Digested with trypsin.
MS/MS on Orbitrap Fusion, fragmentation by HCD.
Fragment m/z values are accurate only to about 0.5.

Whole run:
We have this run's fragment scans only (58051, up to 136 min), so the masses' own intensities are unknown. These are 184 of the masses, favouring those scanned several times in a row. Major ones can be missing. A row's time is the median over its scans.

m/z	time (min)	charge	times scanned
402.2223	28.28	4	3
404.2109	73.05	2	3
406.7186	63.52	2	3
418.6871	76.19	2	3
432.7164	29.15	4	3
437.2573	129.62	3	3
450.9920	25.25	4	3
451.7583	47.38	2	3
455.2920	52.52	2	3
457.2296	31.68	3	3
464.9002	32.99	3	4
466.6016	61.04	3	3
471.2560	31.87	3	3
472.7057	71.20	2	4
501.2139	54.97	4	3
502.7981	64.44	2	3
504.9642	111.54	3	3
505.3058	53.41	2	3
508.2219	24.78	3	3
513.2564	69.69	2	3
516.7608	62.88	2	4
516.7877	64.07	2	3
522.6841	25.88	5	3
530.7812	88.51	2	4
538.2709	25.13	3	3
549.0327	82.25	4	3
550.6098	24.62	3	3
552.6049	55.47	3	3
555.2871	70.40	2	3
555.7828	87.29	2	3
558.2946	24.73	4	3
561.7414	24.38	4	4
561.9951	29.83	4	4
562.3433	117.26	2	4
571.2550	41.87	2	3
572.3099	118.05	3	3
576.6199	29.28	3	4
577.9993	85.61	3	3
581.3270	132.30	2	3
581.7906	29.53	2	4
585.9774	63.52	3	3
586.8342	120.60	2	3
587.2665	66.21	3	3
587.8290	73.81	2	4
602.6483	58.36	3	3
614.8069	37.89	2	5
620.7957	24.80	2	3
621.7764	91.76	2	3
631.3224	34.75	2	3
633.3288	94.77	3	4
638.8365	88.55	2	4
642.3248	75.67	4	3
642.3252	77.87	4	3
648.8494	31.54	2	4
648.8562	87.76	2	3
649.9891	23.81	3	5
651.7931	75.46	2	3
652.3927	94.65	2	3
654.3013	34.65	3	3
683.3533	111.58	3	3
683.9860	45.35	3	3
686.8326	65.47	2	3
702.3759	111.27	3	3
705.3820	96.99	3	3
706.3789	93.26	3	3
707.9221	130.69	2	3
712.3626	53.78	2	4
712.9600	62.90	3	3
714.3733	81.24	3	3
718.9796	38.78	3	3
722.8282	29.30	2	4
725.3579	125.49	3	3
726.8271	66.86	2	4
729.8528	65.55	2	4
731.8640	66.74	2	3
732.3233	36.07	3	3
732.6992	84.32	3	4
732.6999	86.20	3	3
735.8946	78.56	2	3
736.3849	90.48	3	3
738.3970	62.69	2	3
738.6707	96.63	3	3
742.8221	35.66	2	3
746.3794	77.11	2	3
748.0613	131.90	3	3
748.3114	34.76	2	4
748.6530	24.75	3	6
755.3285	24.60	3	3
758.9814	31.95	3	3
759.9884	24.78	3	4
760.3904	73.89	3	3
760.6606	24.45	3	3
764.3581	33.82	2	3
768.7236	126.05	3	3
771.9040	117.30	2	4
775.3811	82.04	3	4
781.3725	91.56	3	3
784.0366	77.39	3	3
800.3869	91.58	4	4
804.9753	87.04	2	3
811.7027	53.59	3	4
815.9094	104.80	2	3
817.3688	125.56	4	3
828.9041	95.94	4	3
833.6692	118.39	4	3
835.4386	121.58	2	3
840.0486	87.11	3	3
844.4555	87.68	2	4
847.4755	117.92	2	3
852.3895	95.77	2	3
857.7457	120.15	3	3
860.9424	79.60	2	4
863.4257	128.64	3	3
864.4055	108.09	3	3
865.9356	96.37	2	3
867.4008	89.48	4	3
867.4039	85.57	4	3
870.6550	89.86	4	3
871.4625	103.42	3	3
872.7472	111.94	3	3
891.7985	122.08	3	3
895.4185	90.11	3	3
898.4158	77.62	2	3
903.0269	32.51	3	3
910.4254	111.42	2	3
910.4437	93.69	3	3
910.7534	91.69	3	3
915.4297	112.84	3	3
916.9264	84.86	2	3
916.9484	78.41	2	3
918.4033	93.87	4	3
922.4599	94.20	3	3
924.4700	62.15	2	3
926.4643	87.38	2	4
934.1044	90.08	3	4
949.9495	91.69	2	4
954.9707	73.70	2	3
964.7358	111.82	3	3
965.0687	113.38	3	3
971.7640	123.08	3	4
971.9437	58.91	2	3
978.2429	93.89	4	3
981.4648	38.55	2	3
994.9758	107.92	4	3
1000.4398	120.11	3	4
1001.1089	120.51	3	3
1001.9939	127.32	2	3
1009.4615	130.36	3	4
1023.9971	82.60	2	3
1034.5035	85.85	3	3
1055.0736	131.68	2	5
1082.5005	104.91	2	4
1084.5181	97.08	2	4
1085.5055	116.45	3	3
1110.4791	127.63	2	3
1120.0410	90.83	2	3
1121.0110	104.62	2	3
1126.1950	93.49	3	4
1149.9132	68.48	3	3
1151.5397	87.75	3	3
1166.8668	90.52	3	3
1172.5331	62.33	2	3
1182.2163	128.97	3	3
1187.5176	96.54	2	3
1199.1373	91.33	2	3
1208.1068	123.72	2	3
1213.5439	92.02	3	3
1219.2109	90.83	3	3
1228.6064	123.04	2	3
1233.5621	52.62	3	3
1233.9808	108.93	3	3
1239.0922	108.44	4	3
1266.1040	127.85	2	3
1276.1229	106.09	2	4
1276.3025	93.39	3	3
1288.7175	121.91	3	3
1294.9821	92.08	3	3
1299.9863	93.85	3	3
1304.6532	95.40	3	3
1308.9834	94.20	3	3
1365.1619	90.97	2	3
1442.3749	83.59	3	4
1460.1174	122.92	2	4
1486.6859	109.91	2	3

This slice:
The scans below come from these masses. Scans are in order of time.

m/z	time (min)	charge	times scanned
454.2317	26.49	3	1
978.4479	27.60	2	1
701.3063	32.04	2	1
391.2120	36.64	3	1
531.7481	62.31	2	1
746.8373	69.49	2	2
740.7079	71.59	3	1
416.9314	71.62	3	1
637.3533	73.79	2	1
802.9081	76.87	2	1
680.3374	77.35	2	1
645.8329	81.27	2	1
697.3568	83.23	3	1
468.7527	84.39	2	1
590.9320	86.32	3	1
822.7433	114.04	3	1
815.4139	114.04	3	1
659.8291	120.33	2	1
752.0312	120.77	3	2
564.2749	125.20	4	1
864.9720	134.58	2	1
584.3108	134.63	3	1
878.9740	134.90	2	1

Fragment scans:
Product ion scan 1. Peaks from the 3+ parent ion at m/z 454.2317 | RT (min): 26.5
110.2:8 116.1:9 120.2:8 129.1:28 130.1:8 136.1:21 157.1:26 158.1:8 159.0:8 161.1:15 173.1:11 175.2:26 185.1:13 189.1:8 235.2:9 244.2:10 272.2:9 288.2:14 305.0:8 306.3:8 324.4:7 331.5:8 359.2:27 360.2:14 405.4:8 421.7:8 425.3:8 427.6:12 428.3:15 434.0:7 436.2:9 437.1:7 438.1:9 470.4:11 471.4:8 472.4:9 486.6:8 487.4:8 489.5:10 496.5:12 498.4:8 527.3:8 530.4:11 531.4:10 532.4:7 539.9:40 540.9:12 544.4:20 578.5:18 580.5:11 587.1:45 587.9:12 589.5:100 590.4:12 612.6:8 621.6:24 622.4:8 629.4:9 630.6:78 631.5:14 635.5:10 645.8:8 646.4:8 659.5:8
Matched peaks: 157.1 (y(1)-H2O), 161.1 (a(2)), 175.2 (y(1)), 189.1 (b(2)), 288.2 (y(2)), 359.2 (y(3)), 487.4 (y(4)), 530.4 (y(9)++), 544.4 (y(5)), 587.1 (y(10)++), 630.6 (y(11)++), 659.5 (y(6))
Sequence: TSLRDEN(deam)GQAIR - near certain, 98%

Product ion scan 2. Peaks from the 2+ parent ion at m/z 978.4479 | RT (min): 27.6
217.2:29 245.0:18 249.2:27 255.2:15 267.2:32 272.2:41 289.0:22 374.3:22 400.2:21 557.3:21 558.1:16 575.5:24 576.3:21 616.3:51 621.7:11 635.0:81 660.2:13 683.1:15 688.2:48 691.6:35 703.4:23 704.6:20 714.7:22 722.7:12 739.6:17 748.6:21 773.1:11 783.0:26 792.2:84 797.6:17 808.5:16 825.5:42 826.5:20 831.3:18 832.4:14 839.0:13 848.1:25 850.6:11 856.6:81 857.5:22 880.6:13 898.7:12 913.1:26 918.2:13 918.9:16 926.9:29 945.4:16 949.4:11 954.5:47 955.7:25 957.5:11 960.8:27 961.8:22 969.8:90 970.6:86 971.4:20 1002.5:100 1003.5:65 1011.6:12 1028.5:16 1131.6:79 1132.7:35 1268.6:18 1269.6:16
Matched peaks: 217.2 (a(2)), 255.2 (y(2)-NH3), 272.2 (y(2)), 374.3 (b(3)), 400.2 (y(3)), 557.3 (b(5)-H2O or y(10)-H2O++), 616.3 (y(5)), 635.0 (y(11)++), 688.2 (b(6)), 691.6 (y(12)++), 703.4 (y(6)), 748.6 (y(13)++), 792.2 (y(14)++), 808.5 (b(7)-NH3), 825.5 (b(7)), 826.5 (b(7) M+1), 831.3 (y(7)), 856.6 (y(15)++), 913.1 (y(16)++), 945.4 (y(8)), 954.5 (b(8)), 955.7 (b(8) M+1), 969.8 (precursor-H2O++), 1002.5 (y(9)), 1003.5 (y(9) M+1), 1011.6 (b(9)), 1131.6 (y(10)), 1132.7 (y(10) M+1), 1268.6 (y(11)), 1269.6 (y(11) M+1)
Sequence: MIESNIHEGNQSSEQPR - near certain, 99%

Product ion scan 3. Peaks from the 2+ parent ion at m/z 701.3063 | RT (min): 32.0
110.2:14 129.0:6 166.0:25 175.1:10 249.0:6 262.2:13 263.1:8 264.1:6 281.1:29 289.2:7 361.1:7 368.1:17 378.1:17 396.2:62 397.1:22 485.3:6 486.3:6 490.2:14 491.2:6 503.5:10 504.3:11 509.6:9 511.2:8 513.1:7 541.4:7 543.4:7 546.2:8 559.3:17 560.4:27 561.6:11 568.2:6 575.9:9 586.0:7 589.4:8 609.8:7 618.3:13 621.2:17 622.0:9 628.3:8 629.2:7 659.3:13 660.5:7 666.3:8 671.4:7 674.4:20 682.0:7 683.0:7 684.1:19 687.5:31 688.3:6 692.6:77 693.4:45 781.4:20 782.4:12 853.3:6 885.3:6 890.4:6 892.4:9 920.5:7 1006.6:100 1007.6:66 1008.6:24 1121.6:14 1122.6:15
Matched peaks: 110.2 (immonium H), 166.0 (b(1)), 175.1 (y(1)), 262.2 (y(2)), 281.1 (b(2)), 361.1 (y(3)), 368.1 (a(3)), 378.1 (b(3)-H2O), 396.2 (b(3)), 397.1 (b(3) M+1), 490.2 (y(4)), 609.8 (y(10)-H2O++), 618.3 (y(5)), 621.2 (b(5)), 622.0 (b(5) M+1), 692.6 (precursor-H2O++), 781.4 (y(6)), 782.4 (y(6) M+1), 892.4 (y(7)-NH3), 1006.6 (y(8)), 1007.6 (y(8) M+1), 1121.6 (y(9))
Sequence: (fo)-HDDPQYQEVSR - very likely, 90%

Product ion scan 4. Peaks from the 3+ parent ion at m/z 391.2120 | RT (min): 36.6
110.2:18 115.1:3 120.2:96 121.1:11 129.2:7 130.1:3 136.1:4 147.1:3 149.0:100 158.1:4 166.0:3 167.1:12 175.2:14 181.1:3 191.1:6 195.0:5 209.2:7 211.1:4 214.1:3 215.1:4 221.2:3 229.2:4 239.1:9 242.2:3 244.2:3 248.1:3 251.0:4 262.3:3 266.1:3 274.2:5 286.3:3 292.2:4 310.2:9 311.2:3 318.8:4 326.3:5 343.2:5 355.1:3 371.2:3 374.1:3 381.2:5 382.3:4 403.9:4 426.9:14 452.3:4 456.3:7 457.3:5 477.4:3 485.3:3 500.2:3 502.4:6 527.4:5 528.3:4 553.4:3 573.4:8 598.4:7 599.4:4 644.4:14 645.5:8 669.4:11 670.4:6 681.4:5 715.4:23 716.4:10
Matched peaks: 110.2 (immonium H), 120.2 (immonium F), 175.2 (y(1)), 274.2 (y(2)), 292.2 (a(3)), 371.2 (y(3)-H2O), 426.9 (y(8)++), 502.4 (y(4)), 573.4 (y(5)), 644.4 (y(6)), 645.5 (y(6) M+1), 715.4 (y(7)), 716.4 (y(7) M+1)
Sequence: FATHAAALS(fo)VR - very likely, 85%

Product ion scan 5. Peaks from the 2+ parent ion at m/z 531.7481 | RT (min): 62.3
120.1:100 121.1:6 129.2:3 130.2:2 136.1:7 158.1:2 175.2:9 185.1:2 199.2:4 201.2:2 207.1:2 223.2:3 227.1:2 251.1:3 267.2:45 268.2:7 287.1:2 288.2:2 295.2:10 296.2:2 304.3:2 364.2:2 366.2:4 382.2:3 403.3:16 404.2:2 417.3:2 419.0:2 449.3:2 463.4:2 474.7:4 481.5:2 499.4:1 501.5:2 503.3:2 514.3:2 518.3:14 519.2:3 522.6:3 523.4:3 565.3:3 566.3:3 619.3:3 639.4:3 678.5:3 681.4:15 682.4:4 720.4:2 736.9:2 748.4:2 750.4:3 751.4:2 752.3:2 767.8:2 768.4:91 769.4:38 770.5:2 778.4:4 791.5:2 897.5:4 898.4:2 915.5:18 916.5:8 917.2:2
Matched peaks: 136.1 (immonium Y), 175.2 (y(1)), 267.2 (a(2)), 295.2 (b(2)), 304.3 (y(2)), 382.2 (b(3)), 403.3 (y(3)), 404.2 (y(3) M+1), 518.3 (y(4)), 519.2 (y(4) M+1), 681.4 (y(5)), 682.4 (y(5) M+1), 750.4 (y(6)-H2O), 768.4 (y(6)), 769.4 (y(6) M+1), 897.5 (y(7)-H2O), 915.5 (y(7)), 916.5 (y(7) M+1)
Sequence: FFSYDVER - near certain, 99%

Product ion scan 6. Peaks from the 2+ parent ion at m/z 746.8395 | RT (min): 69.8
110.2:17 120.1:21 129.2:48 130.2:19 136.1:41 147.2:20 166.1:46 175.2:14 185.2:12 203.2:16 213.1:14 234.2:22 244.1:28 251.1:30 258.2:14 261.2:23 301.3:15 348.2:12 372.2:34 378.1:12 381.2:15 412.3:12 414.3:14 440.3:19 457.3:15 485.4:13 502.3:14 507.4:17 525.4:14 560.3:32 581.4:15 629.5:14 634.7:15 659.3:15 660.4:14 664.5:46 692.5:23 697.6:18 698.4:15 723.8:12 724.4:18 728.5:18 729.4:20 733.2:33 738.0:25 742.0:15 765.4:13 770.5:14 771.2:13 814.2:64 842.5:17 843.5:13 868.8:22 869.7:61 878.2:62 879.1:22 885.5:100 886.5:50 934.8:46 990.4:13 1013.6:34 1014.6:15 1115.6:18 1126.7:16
Matched peaks: 110.2 (immonium H), 120.1 (immonium F), 129.2 (y(1)-H2O), 147.2 (y(1)), 166.1 (b(1)), 234.2 (y(2)), 378.1 (b(3)), 381.2 (y(3)), 581.4 (y(5)), 664.5 (y(12)++), 728.5 (y(6)), 738.0 (precursor-H2O++), 765.4 (b(7)), 842.5 (y(7)), 1115.6 (y(10))
Sequence: (fo)-HPDSSVNFAEFSK - very likely, 90%

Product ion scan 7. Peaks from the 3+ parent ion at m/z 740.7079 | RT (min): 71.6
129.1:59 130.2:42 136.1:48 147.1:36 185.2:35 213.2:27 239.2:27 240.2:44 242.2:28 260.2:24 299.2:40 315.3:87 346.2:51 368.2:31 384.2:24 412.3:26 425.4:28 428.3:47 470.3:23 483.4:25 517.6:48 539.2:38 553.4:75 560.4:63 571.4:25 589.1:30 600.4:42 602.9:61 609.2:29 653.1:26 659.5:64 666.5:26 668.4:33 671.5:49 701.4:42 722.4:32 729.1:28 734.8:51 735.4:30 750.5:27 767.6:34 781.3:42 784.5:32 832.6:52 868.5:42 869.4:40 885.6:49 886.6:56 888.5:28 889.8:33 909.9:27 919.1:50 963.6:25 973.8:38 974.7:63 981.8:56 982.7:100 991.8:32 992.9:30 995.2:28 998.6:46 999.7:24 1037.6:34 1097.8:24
Matched peaks: 147.1 (y(1)), 239.2 (b(2)-H2O), 315.3 (y(3)), 428.3 (y(4)), 539.2 (b(5)-H2O), 600.4 (y(6)), 668.4 (b(13)++), 671.5 (y(7)), 734.8 (precursor-H2O+++), 781.3 (y(16)++), 784.5 (y(8)), 832.6 (y(17)++), 885.6 (y(9)), 982.7 (y(20)++), 998.6 (y(10)), 999.7 (y(10) M+1), 1037.6 (b(21)++), 1097.8 (y(11))
Sequence: QQQGDCPTGHAVITLAGDLPAK - very likely, 90%

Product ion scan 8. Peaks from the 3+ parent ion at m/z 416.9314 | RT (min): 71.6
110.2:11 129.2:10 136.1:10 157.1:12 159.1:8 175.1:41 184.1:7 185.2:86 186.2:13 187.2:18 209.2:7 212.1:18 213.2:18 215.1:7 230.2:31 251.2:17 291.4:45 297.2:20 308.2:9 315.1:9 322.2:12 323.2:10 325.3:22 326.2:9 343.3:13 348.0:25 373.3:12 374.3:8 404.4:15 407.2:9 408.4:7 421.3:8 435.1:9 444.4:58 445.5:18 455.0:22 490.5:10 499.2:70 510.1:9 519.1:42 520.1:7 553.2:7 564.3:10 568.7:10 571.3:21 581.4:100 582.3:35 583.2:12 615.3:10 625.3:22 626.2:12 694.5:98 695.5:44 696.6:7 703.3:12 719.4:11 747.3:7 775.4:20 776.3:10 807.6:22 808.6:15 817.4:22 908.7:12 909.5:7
Matched peaks: 110.2 (immonium H), 157.1 (y(1)-H2O), 175.1 (y(1)), 185.2 (a(2)), 187.2 (y(3)++), 213.2 (b(2)), 291.4 (y(5)++), 348.0 (y(6)++), 373.3 (y(3)), 404.4 (y(7)++), 444.4 (y(4)), 445.5 (y(4) M+1), 455.0 (y(8)++), 490.5 (y(9)++), 519.1 (y(10)++), 564.3 (y(5)-NH3), 581.4 (y(5)), 582.3 (y(5) M+1), 694.5 (y(6)), 695.5 (y(6) M+1), 807.6 (y(7)), 908.7 (y(8)), 909.5 (y(8) M+1)
Sequence: LVGATILHAVVR - near certain, 99%

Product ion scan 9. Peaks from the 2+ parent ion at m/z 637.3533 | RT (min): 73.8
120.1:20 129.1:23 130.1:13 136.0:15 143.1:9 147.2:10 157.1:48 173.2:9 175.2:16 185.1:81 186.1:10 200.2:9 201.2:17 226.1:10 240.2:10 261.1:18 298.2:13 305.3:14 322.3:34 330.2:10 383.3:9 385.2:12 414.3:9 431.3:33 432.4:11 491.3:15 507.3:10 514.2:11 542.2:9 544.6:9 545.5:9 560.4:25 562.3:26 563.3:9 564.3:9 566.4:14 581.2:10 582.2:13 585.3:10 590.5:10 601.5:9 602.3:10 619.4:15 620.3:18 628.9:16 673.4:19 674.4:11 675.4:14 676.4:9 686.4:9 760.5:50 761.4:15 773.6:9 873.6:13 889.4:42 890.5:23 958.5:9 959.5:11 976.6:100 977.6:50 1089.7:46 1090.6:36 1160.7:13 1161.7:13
Matched peaks: 129.1 (y(1)-H2O), 147.2 (y(1)), 157.1 (a(2)), 185.1 (b(2)), 261.1 (y(2)), 298.2 (b(3)), 385.2 (b(4)), 414.3 (y(4)-NH3), 431.3 (y(4)), 432.4 (y(4) M+1), 514.2 (b(5)), 545.5 (y(10)++), 560.4 (y(5)), 601.5 (b(6)), 673.4 (y(6)), 760.5 (y(7)), 761.4 (y(7) M+1), 889.4 (y(8)), 890.5 (y(8) M+1), 958.5 (y(9)-H2O), 959.5 (y(9)-NH3), 976.6 (y(9)), 977.6 (y(9) M+1), 1089.7 (y(10)), 1090.6 (y(10) M+1), 1160.7 (y(11))
Sequence: LALSESLEGLNK - near certain, 99%

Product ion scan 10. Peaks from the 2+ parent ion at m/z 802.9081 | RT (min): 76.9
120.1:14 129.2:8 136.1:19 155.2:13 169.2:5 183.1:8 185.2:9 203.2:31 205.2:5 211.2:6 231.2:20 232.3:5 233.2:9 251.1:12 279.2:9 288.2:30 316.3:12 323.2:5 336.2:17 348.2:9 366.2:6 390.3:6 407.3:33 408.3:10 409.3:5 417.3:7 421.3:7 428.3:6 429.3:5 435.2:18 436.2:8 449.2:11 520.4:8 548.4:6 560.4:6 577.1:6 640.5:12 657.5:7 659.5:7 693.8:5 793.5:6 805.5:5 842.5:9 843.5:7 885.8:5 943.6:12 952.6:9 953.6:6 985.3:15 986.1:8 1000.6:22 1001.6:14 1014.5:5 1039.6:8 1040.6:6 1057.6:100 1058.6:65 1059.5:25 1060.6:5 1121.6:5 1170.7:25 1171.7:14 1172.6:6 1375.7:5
Matched peaks: 120.1 (immonium F), 203.2 (a(2)), 231.2 (b(2)), 288.2 (b(3)), 316.3 (y(3)), 407.3 (a(4)), 417.3 (b(4)-H2O), 435.2 (b(4)), 520.4 (a(5)), 548.4 (b(5)), 640.5 (y(6)), 659.5 (y(13)++), 842.5 (y(8)), 943.6 (y(9)), 1000.6 (y(10)), 1001.6 (y(10) M+1), 1039.6 (y(11)-H2O), 1057.6 (y(11)), 1058.6 (y(11) M+1), 1121.6 (b(11)), 1170.7 (y(12)), 1171.7 (y(12) M+1)
Sequence: VMGFIGGTSDRPAPIS - near certain, 98%

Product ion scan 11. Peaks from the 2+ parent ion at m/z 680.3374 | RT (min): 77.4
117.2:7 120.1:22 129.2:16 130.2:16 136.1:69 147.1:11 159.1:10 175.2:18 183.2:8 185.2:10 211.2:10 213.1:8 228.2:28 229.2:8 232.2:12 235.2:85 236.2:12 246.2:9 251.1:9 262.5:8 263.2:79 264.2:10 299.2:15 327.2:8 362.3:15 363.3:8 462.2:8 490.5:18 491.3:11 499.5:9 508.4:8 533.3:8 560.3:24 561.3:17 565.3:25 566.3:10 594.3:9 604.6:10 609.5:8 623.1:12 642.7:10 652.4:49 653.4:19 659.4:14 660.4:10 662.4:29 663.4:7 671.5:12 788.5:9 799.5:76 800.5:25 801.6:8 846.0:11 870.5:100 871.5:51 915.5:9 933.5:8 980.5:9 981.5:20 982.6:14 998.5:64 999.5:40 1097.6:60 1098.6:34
Matched peaks: 120.1 (immonium F), 175.2 (y(1)), 232.2 (y(2)), 235.2 (a(2)), 263.2 (b(2)), 362.3 (b(3)), 462.2 (a(4)), 491.3 (y(4)-NH3), 508.4 (y(4)), 533.3 (a(5)), 561.3 (b(5)), 565.3 (y(5)), 566.3 (y(5) M+1), 652.4 (y(6)), 653.4 (y(6) M+1), 671.5 (precursor-H2O++), 799.5 (y(7)), 800.5 (y(7) M+1), 870.5 (y(8)), 871.5 (y(8) M+1), 980.5 (y(9)-H2O), 981.5 (b(9)-H2O or y(9)-NH3), 998.5 (y(9)), 1097.6 (y(10)), 1098.6 (y(10) M+1)
Sequence: YVVQAFSGFEGR - near certain, 99%

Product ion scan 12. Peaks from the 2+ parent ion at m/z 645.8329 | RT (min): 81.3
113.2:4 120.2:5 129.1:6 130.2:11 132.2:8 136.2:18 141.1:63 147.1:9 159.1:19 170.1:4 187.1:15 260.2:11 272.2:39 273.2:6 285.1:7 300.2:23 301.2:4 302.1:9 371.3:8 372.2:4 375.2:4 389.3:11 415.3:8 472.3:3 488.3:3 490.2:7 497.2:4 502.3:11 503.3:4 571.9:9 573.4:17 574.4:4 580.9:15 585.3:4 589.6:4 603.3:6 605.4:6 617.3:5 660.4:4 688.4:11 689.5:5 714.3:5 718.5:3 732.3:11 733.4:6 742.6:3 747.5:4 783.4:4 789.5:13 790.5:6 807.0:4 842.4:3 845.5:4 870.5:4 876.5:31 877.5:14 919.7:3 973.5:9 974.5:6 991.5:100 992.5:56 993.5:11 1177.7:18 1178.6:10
Matched peaks: 129.1 (y(1)-H2O), 130.2 (y(1)-NH3), 147.1 (y(1)), 159.1 (immonium W), 260.2 (y(2)), 272.2 (a(2)), 300.2 (b(2)), 371.3 (y(3)-H2O), 389.3 (y(3)), 415.3 (b(3)), 502.3 (y(4) or b(4)), 573.4 (y(5)), 574.4 (y(5) M+1), 585.3 (b(5)-H2O), 589.6 (y(10)++), 603.3 (b(5)), 688.4 (y(6)), 689.5 (y(6) M+1), 789.5 (y(7)), 790.5 (y(7) M+1), 876.5 (y(8)), 877.5 (y(8) M+1), 973.5 (y(9)-H2O), 991.5 (y(9)), 992.5 (y(9) M+1), 1177.7 (y(10)), 1178.6 (y(10) M+1)
Sequence: IWDSTDALELK - near certain, 99%

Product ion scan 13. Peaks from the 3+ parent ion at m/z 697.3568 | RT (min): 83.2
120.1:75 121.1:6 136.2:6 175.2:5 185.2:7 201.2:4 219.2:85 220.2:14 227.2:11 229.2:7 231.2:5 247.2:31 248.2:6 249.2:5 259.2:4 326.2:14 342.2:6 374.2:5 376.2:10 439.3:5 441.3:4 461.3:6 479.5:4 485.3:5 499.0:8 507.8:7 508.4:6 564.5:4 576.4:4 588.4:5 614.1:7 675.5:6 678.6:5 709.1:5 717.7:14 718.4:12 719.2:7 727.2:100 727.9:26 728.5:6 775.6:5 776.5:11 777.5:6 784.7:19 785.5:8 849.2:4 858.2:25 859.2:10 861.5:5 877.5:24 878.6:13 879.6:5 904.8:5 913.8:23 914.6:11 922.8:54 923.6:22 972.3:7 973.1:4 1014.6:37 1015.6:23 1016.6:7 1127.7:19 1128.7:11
Matched peaks: 120.1 (immonium F), 175.2 (y(1)), 219.2 (a(2)), 229.2 (b(2)-H2O), 231.2 (y(4)++), 247.2 (b(2)), 259.2 (y(2)-NH3), 376.2 (b(3)), 439.3 (y(8)++), 461.3 (y(4)), 507.8 (y(9)++), 564.5 (y(10)++), 614.1 (y(11)++), 675.5 (y(6)), 678.6 (y(12)++), 727.2 (y(13)++), 776.5 (y(7)), 777.5 (y(7) M+1), 784.7 (y(14)++), 858.2 (y(15)++), 877.5 (y(8)), 878.6 (y(8) M+1), 922.8 (y(16)++), 972.3 (y(17)++), 1014.6 (y(9)), 1015.6 (y(9) M+1), 1127.7 (y(10)), 1128.7 (y(10) M+1)
Sequence: FVEFDPEVIHTTTINATR - near certain, 99%

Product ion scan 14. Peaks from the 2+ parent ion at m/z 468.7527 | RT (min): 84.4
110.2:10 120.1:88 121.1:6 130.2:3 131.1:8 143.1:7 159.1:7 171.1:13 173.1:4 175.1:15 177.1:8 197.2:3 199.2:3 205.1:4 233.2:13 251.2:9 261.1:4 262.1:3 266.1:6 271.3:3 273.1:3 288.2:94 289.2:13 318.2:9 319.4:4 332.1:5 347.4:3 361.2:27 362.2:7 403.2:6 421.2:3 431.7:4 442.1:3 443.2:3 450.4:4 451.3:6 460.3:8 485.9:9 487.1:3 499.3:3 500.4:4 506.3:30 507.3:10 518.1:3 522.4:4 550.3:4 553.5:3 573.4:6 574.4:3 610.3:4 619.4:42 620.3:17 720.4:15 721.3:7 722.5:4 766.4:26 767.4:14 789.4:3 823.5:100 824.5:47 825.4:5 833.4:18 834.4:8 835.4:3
Matched peaks: 120.1 (immonium F), 143.1 (a(2)), 171.1 (b(2)), 175.1 (y(1)), 288.2 (y(2)), 318.2 (b(3)), 403.2 (y(3)), 506.3 (y(4)), 507.3 (y(4) M+1), 619.4 (y(5)), 620.3 (y(5) M+1), 766.4 (y(6)), 767.4 (y(6) M+1), 823.5 (y(7)), 824.5 (y(7) M+1)
Sequence: IGFLCDIR - very likely, 90%

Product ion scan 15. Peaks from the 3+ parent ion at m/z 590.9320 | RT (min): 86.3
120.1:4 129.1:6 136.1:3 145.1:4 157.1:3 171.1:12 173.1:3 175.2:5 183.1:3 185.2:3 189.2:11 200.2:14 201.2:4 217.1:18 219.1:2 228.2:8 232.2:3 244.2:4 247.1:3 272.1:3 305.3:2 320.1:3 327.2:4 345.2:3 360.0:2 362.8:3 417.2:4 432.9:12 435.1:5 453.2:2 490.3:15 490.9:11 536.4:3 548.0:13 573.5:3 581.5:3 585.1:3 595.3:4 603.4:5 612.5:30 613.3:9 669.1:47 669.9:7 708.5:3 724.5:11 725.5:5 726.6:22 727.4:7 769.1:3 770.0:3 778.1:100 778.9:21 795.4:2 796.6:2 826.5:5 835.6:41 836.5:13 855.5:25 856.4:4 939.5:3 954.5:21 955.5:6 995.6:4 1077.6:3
Matched peaks: 120.1 (immonium F), 157.1 (y(1)-H2O), 175.2 (y(1)), 189.2 (a(2)), 217.1 (b(2)), 320.1 (b(3)), 417.2 (b(4)-H2O), 432.9 (y(7)++), 435.1 (b(4)), 453.2 (y(3)), 490.3 (y(8)++), 548.0 (y(9)++), 595.3 (y(5)), 612.5 (y(10)++), 669.1 (y(11)++), 708.5 (y(6)), 726.6 (y(12)++), 778.1 (y(13)++), 835.6 (y(14)++)
Sequence: TDCDIEDDRLAAMFR - very likely, 90%

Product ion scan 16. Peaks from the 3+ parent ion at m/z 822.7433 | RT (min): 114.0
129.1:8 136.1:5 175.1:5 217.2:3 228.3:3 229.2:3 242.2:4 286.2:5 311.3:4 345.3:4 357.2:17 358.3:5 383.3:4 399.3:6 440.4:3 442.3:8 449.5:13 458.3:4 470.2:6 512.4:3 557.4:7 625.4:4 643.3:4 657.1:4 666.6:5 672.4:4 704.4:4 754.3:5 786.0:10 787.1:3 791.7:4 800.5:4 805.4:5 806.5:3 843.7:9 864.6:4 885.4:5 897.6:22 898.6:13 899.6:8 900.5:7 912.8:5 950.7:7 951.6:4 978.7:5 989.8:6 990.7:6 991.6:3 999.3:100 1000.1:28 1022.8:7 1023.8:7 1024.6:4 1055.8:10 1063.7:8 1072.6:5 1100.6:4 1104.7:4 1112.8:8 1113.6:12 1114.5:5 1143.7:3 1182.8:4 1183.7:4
Matched peaks: 129.1 (b(2)), 136.1 (immonium Y), 175.1 (y(1)), 242.2 (b(3)), 345.3 (y(3)), 357.2 (b(4)), 358.3 (b(4) M+1), 442.3 (a(5)), 449.5 (y(8)++), 458.3 (y(4)), 470.2 (b(5)), 557.4 (y(5)), 625.4 (y(11)++), 672.4 (y(6)), 786.0 (y(14)++), 800.5 (y(7)), 843.7 (y(15)++), 897.6 (y(8)), 898.6 (y(8) M+1), 950.7 (y(17)++), 999.3 (y(18)++), 1055.8 (y(19)++), 1112.8 (y(20)++ or y(10))
Sequence: AGLDLPTIDTGYDSQPQDVLGIR with a sodium ion in place of a proton (+21.982 Da); the site is not settled - very likely, 90%

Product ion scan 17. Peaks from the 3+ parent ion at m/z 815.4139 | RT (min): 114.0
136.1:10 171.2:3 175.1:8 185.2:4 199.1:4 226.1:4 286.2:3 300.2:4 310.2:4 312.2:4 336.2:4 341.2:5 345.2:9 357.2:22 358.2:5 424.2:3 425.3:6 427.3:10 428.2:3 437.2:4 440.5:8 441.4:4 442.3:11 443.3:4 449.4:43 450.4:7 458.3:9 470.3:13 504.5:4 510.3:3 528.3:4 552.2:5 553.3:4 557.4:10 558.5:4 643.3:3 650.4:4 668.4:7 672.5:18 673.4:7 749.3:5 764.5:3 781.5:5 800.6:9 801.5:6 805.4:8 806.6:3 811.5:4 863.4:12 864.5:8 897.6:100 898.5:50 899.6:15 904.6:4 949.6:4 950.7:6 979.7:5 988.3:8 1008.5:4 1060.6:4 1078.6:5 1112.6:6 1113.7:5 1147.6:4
Against scan 16, this peptide measures about 21.99 Da lighter. The peaks in common include scan 16's y(1), y(3), y(4), y(5), y(6), y(7), y(8) and y(8)++. Moved by the same mass, divided by the ion's charge: scan 16's y(18)++ to 988.3.
Matched peaks: 136.1 (immonium Y), 175.1 (y(1)), 345.2 (y(3)), 357.2 (b(4)), 358.2 (b(4) M+1), 442.3 (a(5)), 449.4 (y(8)++), 458.3 (y(4)), 470.3 (b(5)), 557.4 (y(5)), 558.5 (y(5) M+1), 650.4 (b(7)-H2O), 668.4 (b(7)), 672.5 (y(6)), 673.4 (y(6) M+1), 781.5 (b(8)), 800.6 (y(7)), 801.5 (y(7) M+1), 897.6 (y(8)), 898.5 (y(8) M+1), 988.3 (y(18)++), 1112.6 (y(10)), 1113.7 (y(10) M+1)
Sequence: AGLDLPTIDTGYDSQPQDVLGIR - near certain, 99%

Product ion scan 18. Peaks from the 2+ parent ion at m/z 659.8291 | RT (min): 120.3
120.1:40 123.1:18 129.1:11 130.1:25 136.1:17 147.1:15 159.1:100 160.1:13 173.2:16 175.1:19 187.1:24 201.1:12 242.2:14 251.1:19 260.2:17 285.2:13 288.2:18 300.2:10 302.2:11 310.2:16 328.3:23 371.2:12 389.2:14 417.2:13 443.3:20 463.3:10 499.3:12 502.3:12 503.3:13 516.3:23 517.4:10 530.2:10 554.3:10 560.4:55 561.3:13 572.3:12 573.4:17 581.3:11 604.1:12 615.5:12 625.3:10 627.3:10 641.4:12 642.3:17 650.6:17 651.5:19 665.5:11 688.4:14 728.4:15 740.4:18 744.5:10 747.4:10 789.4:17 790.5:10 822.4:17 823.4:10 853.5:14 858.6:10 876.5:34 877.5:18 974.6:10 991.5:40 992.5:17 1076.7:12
Against scan 12, this peptide measures about 27.99 Da heavier. Shared peaks include scan 12's y(1), y(2), y(3), y(5), y(6), y(7), y(8) and y(9). Moved by the same mass: that scan's b(2) to 328.3, b(3) to 443.3.
Matched peaks: 129.1 (y(1)-H2O), 130.1 (y(1)-NH3), 147.1 (y(1)), 159.1 (immonium W), 242.2 (y(2)-H2O), 260.2 (y(2)), 300.2 (a(2)), 310.2 (b(2)-H2O), 328.3 (b(2)), 389.2 (y(3)), 443.3 (b(3)), 502.3 (y(4)), 530.2 (b(4)), 573.4 (y(5)), 688.4 (y(6)), 728.4 (b(6)-H2O), 789.4 (y(7)), 790.5 (y(7) M+1), 876.5 (y(8)), 877.5 (y(8) M+1), 991.5 (y(9)), 992.5 (y(9) M+1)
Sequence: (fo)-IWDSTDALELK - very likely, 85%

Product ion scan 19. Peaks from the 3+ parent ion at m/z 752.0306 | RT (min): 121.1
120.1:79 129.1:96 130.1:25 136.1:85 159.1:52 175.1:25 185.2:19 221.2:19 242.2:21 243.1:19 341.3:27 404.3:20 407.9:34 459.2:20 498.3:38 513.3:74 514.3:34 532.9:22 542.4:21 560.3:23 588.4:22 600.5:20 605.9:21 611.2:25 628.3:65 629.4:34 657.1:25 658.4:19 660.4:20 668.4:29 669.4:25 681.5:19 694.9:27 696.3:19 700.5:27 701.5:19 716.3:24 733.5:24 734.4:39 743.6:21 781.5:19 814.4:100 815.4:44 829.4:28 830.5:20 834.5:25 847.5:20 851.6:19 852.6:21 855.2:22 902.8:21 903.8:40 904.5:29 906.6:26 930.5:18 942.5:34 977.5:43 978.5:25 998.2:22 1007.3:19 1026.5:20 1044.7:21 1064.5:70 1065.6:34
Matched peaks: 120.1 (immonium F), 136.1 (immonium Y), 159.1 (immonium W), 175.1 (y(1)), 185.2 (y(3)++), 242.2 (b(2)), 407.9 (y(7)++), 513.3 (y(5)), 514.3 (y(5) M+1), 532.9 (y(9)++), 628.3 (y(6)), 629.4 (y(6) M+1), 657.1 (y(11)++), 700.5 (b(6)), 814.4 (y(7)), 815.4 (y(7) M+1), 829.4 (b(7)), 834.5 (y(14)++), 942.5 (b(8)), 977.5 (y(8)), 978.5 (y(8) M+1), 998.2 (y(17)-H2O++), 1007.3 (y(17)++), 1064.5 (y(9)), 1065.6 (y(9) M+1)
Sequence: IKSEEIEITFSYWDGSGHR - near certain, 99%

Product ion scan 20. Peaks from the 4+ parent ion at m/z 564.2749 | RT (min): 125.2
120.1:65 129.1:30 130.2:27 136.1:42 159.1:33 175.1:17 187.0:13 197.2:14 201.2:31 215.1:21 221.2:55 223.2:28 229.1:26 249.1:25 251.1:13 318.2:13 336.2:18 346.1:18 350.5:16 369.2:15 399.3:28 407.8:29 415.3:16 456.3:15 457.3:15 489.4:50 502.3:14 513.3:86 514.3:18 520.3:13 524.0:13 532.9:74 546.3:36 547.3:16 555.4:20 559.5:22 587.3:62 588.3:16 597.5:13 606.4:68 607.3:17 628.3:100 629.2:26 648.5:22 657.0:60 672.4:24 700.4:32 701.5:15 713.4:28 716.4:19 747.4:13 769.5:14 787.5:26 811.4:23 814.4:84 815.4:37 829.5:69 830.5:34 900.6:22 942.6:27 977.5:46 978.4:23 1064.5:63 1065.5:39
Same neutral mass as scan 19, at another charge, but 4 min later. Shared peaks include that scan's y(5), y(6), y(7), y(7)++, y(8), y(9), y(9)++ and y(11)++.
Matched peaks: 120.1 (immonium F), 136.1 (immonium Y), 159.1 (immonium W), 175.1 (y(1)), 369.2 (y(3)), 407.8 (y(7)++), 415.3 (b(7)++), 456.3 (y(4)), 489.4 (y(8)++), 513.3 (y(5)), 514.3 (y(5) M+1), 532.9 (y(9)++), 587.3 (b(5)), 588.3 (b(5) M+1), 597.5 (y(10)-H2O++), 606.4 (y(10)++), 628.3 (y(6)), 629.2 (y(6) M+1), 657.0 (y(11)++), 672.4 (a(6)), 700.4 (b(6)), 701.5 (b(6) M+1), 713.4 (y(12)++), 811.4 (b(7)-H2O), 814.4 (y(7)), 815.4 (y(7) M+1), 829.5 (b(7)), 830.5 (b(7) M+1), 942.6 (b(8)), 977.5 (y(8)), 978.4 (y(8) M+1), 1064.5 (y(9)), 1065.5 (y(9) M+1)
Sequence: IKSEEIEITFSYWDGSGHR - near certain, 99%

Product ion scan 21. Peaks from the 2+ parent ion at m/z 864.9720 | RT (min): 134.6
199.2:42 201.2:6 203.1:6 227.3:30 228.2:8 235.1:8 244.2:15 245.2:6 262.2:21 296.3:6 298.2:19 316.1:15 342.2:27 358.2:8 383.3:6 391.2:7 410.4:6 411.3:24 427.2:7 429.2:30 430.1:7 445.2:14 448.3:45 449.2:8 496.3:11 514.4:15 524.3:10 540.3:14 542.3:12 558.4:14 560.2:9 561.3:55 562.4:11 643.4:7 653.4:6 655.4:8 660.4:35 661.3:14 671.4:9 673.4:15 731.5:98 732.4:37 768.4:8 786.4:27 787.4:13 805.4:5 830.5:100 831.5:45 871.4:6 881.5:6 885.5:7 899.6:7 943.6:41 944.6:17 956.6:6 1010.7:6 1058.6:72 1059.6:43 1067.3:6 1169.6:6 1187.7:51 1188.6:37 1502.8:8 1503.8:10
Matched peaks: 199.2 (a(2)), 227.3 (b(2)), 244.2 (y(2)-H2O), 262.2 (y(2)), 342.2 (b(3)), 391.2 (y(3)), 411.3 (b(4)-H2O), 429.2 (b(4)), 430.1 (b(4) M+1), 448.3 (y(4)), 449.2 (y(4) M+1), 514.4 (a(5)), 524.3 (b(5)-H2O), 542.3 (b(5)), 561.3 (y(5)), 562.4 (y(5) M+1), 653.4 (b(6)-H2O), 660.4 (y(6)), 661.3 (y(6) M+1), 671.4 (b(6)), 731.5 (y(7)), 732.4 (y(7) M+1), 768.4 (b(7)-H2O), 786.4 (b(7)), 787.4 (b(7) M+1), 830.5 (y(8)), 831.5 (y(8) M+1), 871.4 (a(8)), 881.5 (b(8)-H2O), 899.6 (b(8)), 943.6 (y(9)), 944.6 (y(9) M+1), 1058.6 (y(10)), 1059.6 (y(10) M+1), 1169.6 (y(11)-H2O), 1187.7 (y(11)), 1188.6 (y(11) M+1), 1502.8 (y(14)), 1503.8 (y(14) M+1)
Sequence: LLDSLEDIVAVLGESR - near certain, 99%

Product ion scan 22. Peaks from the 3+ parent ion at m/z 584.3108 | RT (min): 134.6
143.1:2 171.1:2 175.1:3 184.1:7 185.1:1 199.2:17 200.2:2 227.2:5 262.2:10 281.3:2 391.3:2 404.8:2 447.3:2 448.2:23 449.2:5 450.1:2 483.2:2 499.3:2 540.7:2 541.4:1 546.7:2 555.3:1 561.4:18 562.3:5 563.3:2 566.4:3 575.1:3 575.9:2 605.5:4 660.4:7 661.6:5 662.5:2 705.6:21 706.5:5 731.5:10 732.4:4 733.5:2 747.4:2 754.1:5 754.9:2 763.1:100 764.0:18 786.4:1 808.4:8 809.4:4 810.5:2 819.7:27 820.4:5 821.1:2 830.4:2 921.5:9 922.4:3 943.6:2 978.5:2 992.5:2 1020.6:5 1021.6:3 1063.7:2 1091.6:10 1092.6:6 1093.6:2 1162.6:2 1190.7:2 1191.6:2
Against scan 21, this peptide measures about 21.98 Da heavier. Shared peaks include scan 21's b(2), y(2), y(3), y(4), y(5), y(6), y(7) and y(9). Shifted by that mass: scan 21's b(7) to 808.4, b(8) to 921.5.
Matched peaks: 175.1 (y(1)), 199.2 (a(2)), 227.2 (b(2)), 262.2 (y(2)), 391.3 (y(3)), 448.2 (y(4)), 449.2 (y(4) M+1), 561.4 (y(5)), 562.3 (y(5) M+1), 605.5 (y(11)++), 660.4 (y(6)), 705.6 (y(13)++), 731.5 (y(7)), 732.4 (y(7) M+1), 763.1 (y(14)++), 808.4 (b(7)), 809.4 (b(7) M+1), 819.7 (y(15)++), 921.5 (b(8)), 922.4 (b(8) M+1), 943.6 (y(9)), 1020.6 (b(9)), 1021.6 (b(9) M+1), 1091.6 (b(10)), 1092.6 (b(10) M+1), 1190.7 (b(11)), 1191.6 (b(11) M+1)
Sequence: LLDSLEDIVAVLGESR plus a sodium ion in place of a proton (+21.982 Da), site not determined - very likely, 90%

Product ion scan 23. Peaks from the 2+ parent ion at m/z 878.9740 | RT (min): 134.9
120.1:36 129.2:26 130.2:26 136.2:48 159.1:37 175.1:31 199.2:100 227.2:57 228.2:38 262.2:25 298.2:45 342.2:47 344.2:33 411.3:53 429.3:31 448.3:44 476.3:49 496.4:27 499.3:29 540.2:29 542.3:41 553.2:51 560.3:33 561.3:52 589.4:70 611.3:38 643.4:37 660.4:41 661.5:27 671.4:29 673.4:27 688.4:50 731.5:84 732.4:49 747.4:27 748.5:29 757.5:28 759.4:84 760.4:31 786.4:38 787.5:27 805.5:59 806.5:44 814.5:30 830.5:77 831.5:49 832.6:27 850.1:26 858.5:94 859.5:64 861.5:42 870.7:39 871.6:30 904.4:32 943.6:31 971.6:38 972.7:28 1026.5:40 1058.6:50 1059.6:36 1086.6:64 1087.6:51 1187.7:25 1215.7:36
Matched peaks: none
Sequence: unidentified

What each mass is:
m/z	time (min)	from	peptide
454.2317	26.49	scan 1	TSLRDEN(deam)GQAIR
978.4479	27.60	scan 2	MIESNIHEGNQSSEQPR
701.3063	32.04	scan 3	(fo)-HDDPQYQEVSR
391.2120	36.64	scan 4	FATHAAALS(fo)VR
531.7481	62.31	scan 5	FFSYDVER
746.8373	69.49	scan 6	(fo)-HPDSSVNFAEFSK
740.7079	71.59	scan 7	QQQGDCPTGHAVITLAGDLPAK
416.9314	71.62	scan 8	LVGATILHAVVR
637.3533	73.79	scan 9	LALSESLEGLNK
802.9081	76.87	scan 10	VMGFIGGTSDRPAPIS
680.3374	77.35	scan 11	YVVQAFSGFEGR
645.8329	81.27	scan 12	IWDSTDALELK
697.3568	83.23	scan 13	FVEFDPEVIHTTTINATR
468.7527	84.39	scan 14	IGFLCDIR
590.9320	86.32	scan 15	TDCDIEDDRLAAMFR
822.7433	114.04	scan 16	AGLDLPTIDTGYDSQPQDVLGIR + a sodium ion in place of a proton (+21.982 Da) (site open)
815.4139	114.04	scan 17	AGLDLPTIDTGYDSQPQDVLGIR
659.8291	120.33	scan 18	(fo)-IWDSTDALELK
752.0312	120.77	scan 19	IKSEEIEITFSYWDGSGHR
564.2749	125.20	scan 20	IKSEEIEITFSYWDGSGHR
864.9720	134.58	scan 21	LLDSLEDIVAVLGESR
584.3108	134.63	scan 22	LLDSLEDIVAVLGESR + a sodium ion in place of a proton (+21.982 Da) (site open)
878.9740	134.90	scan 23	no label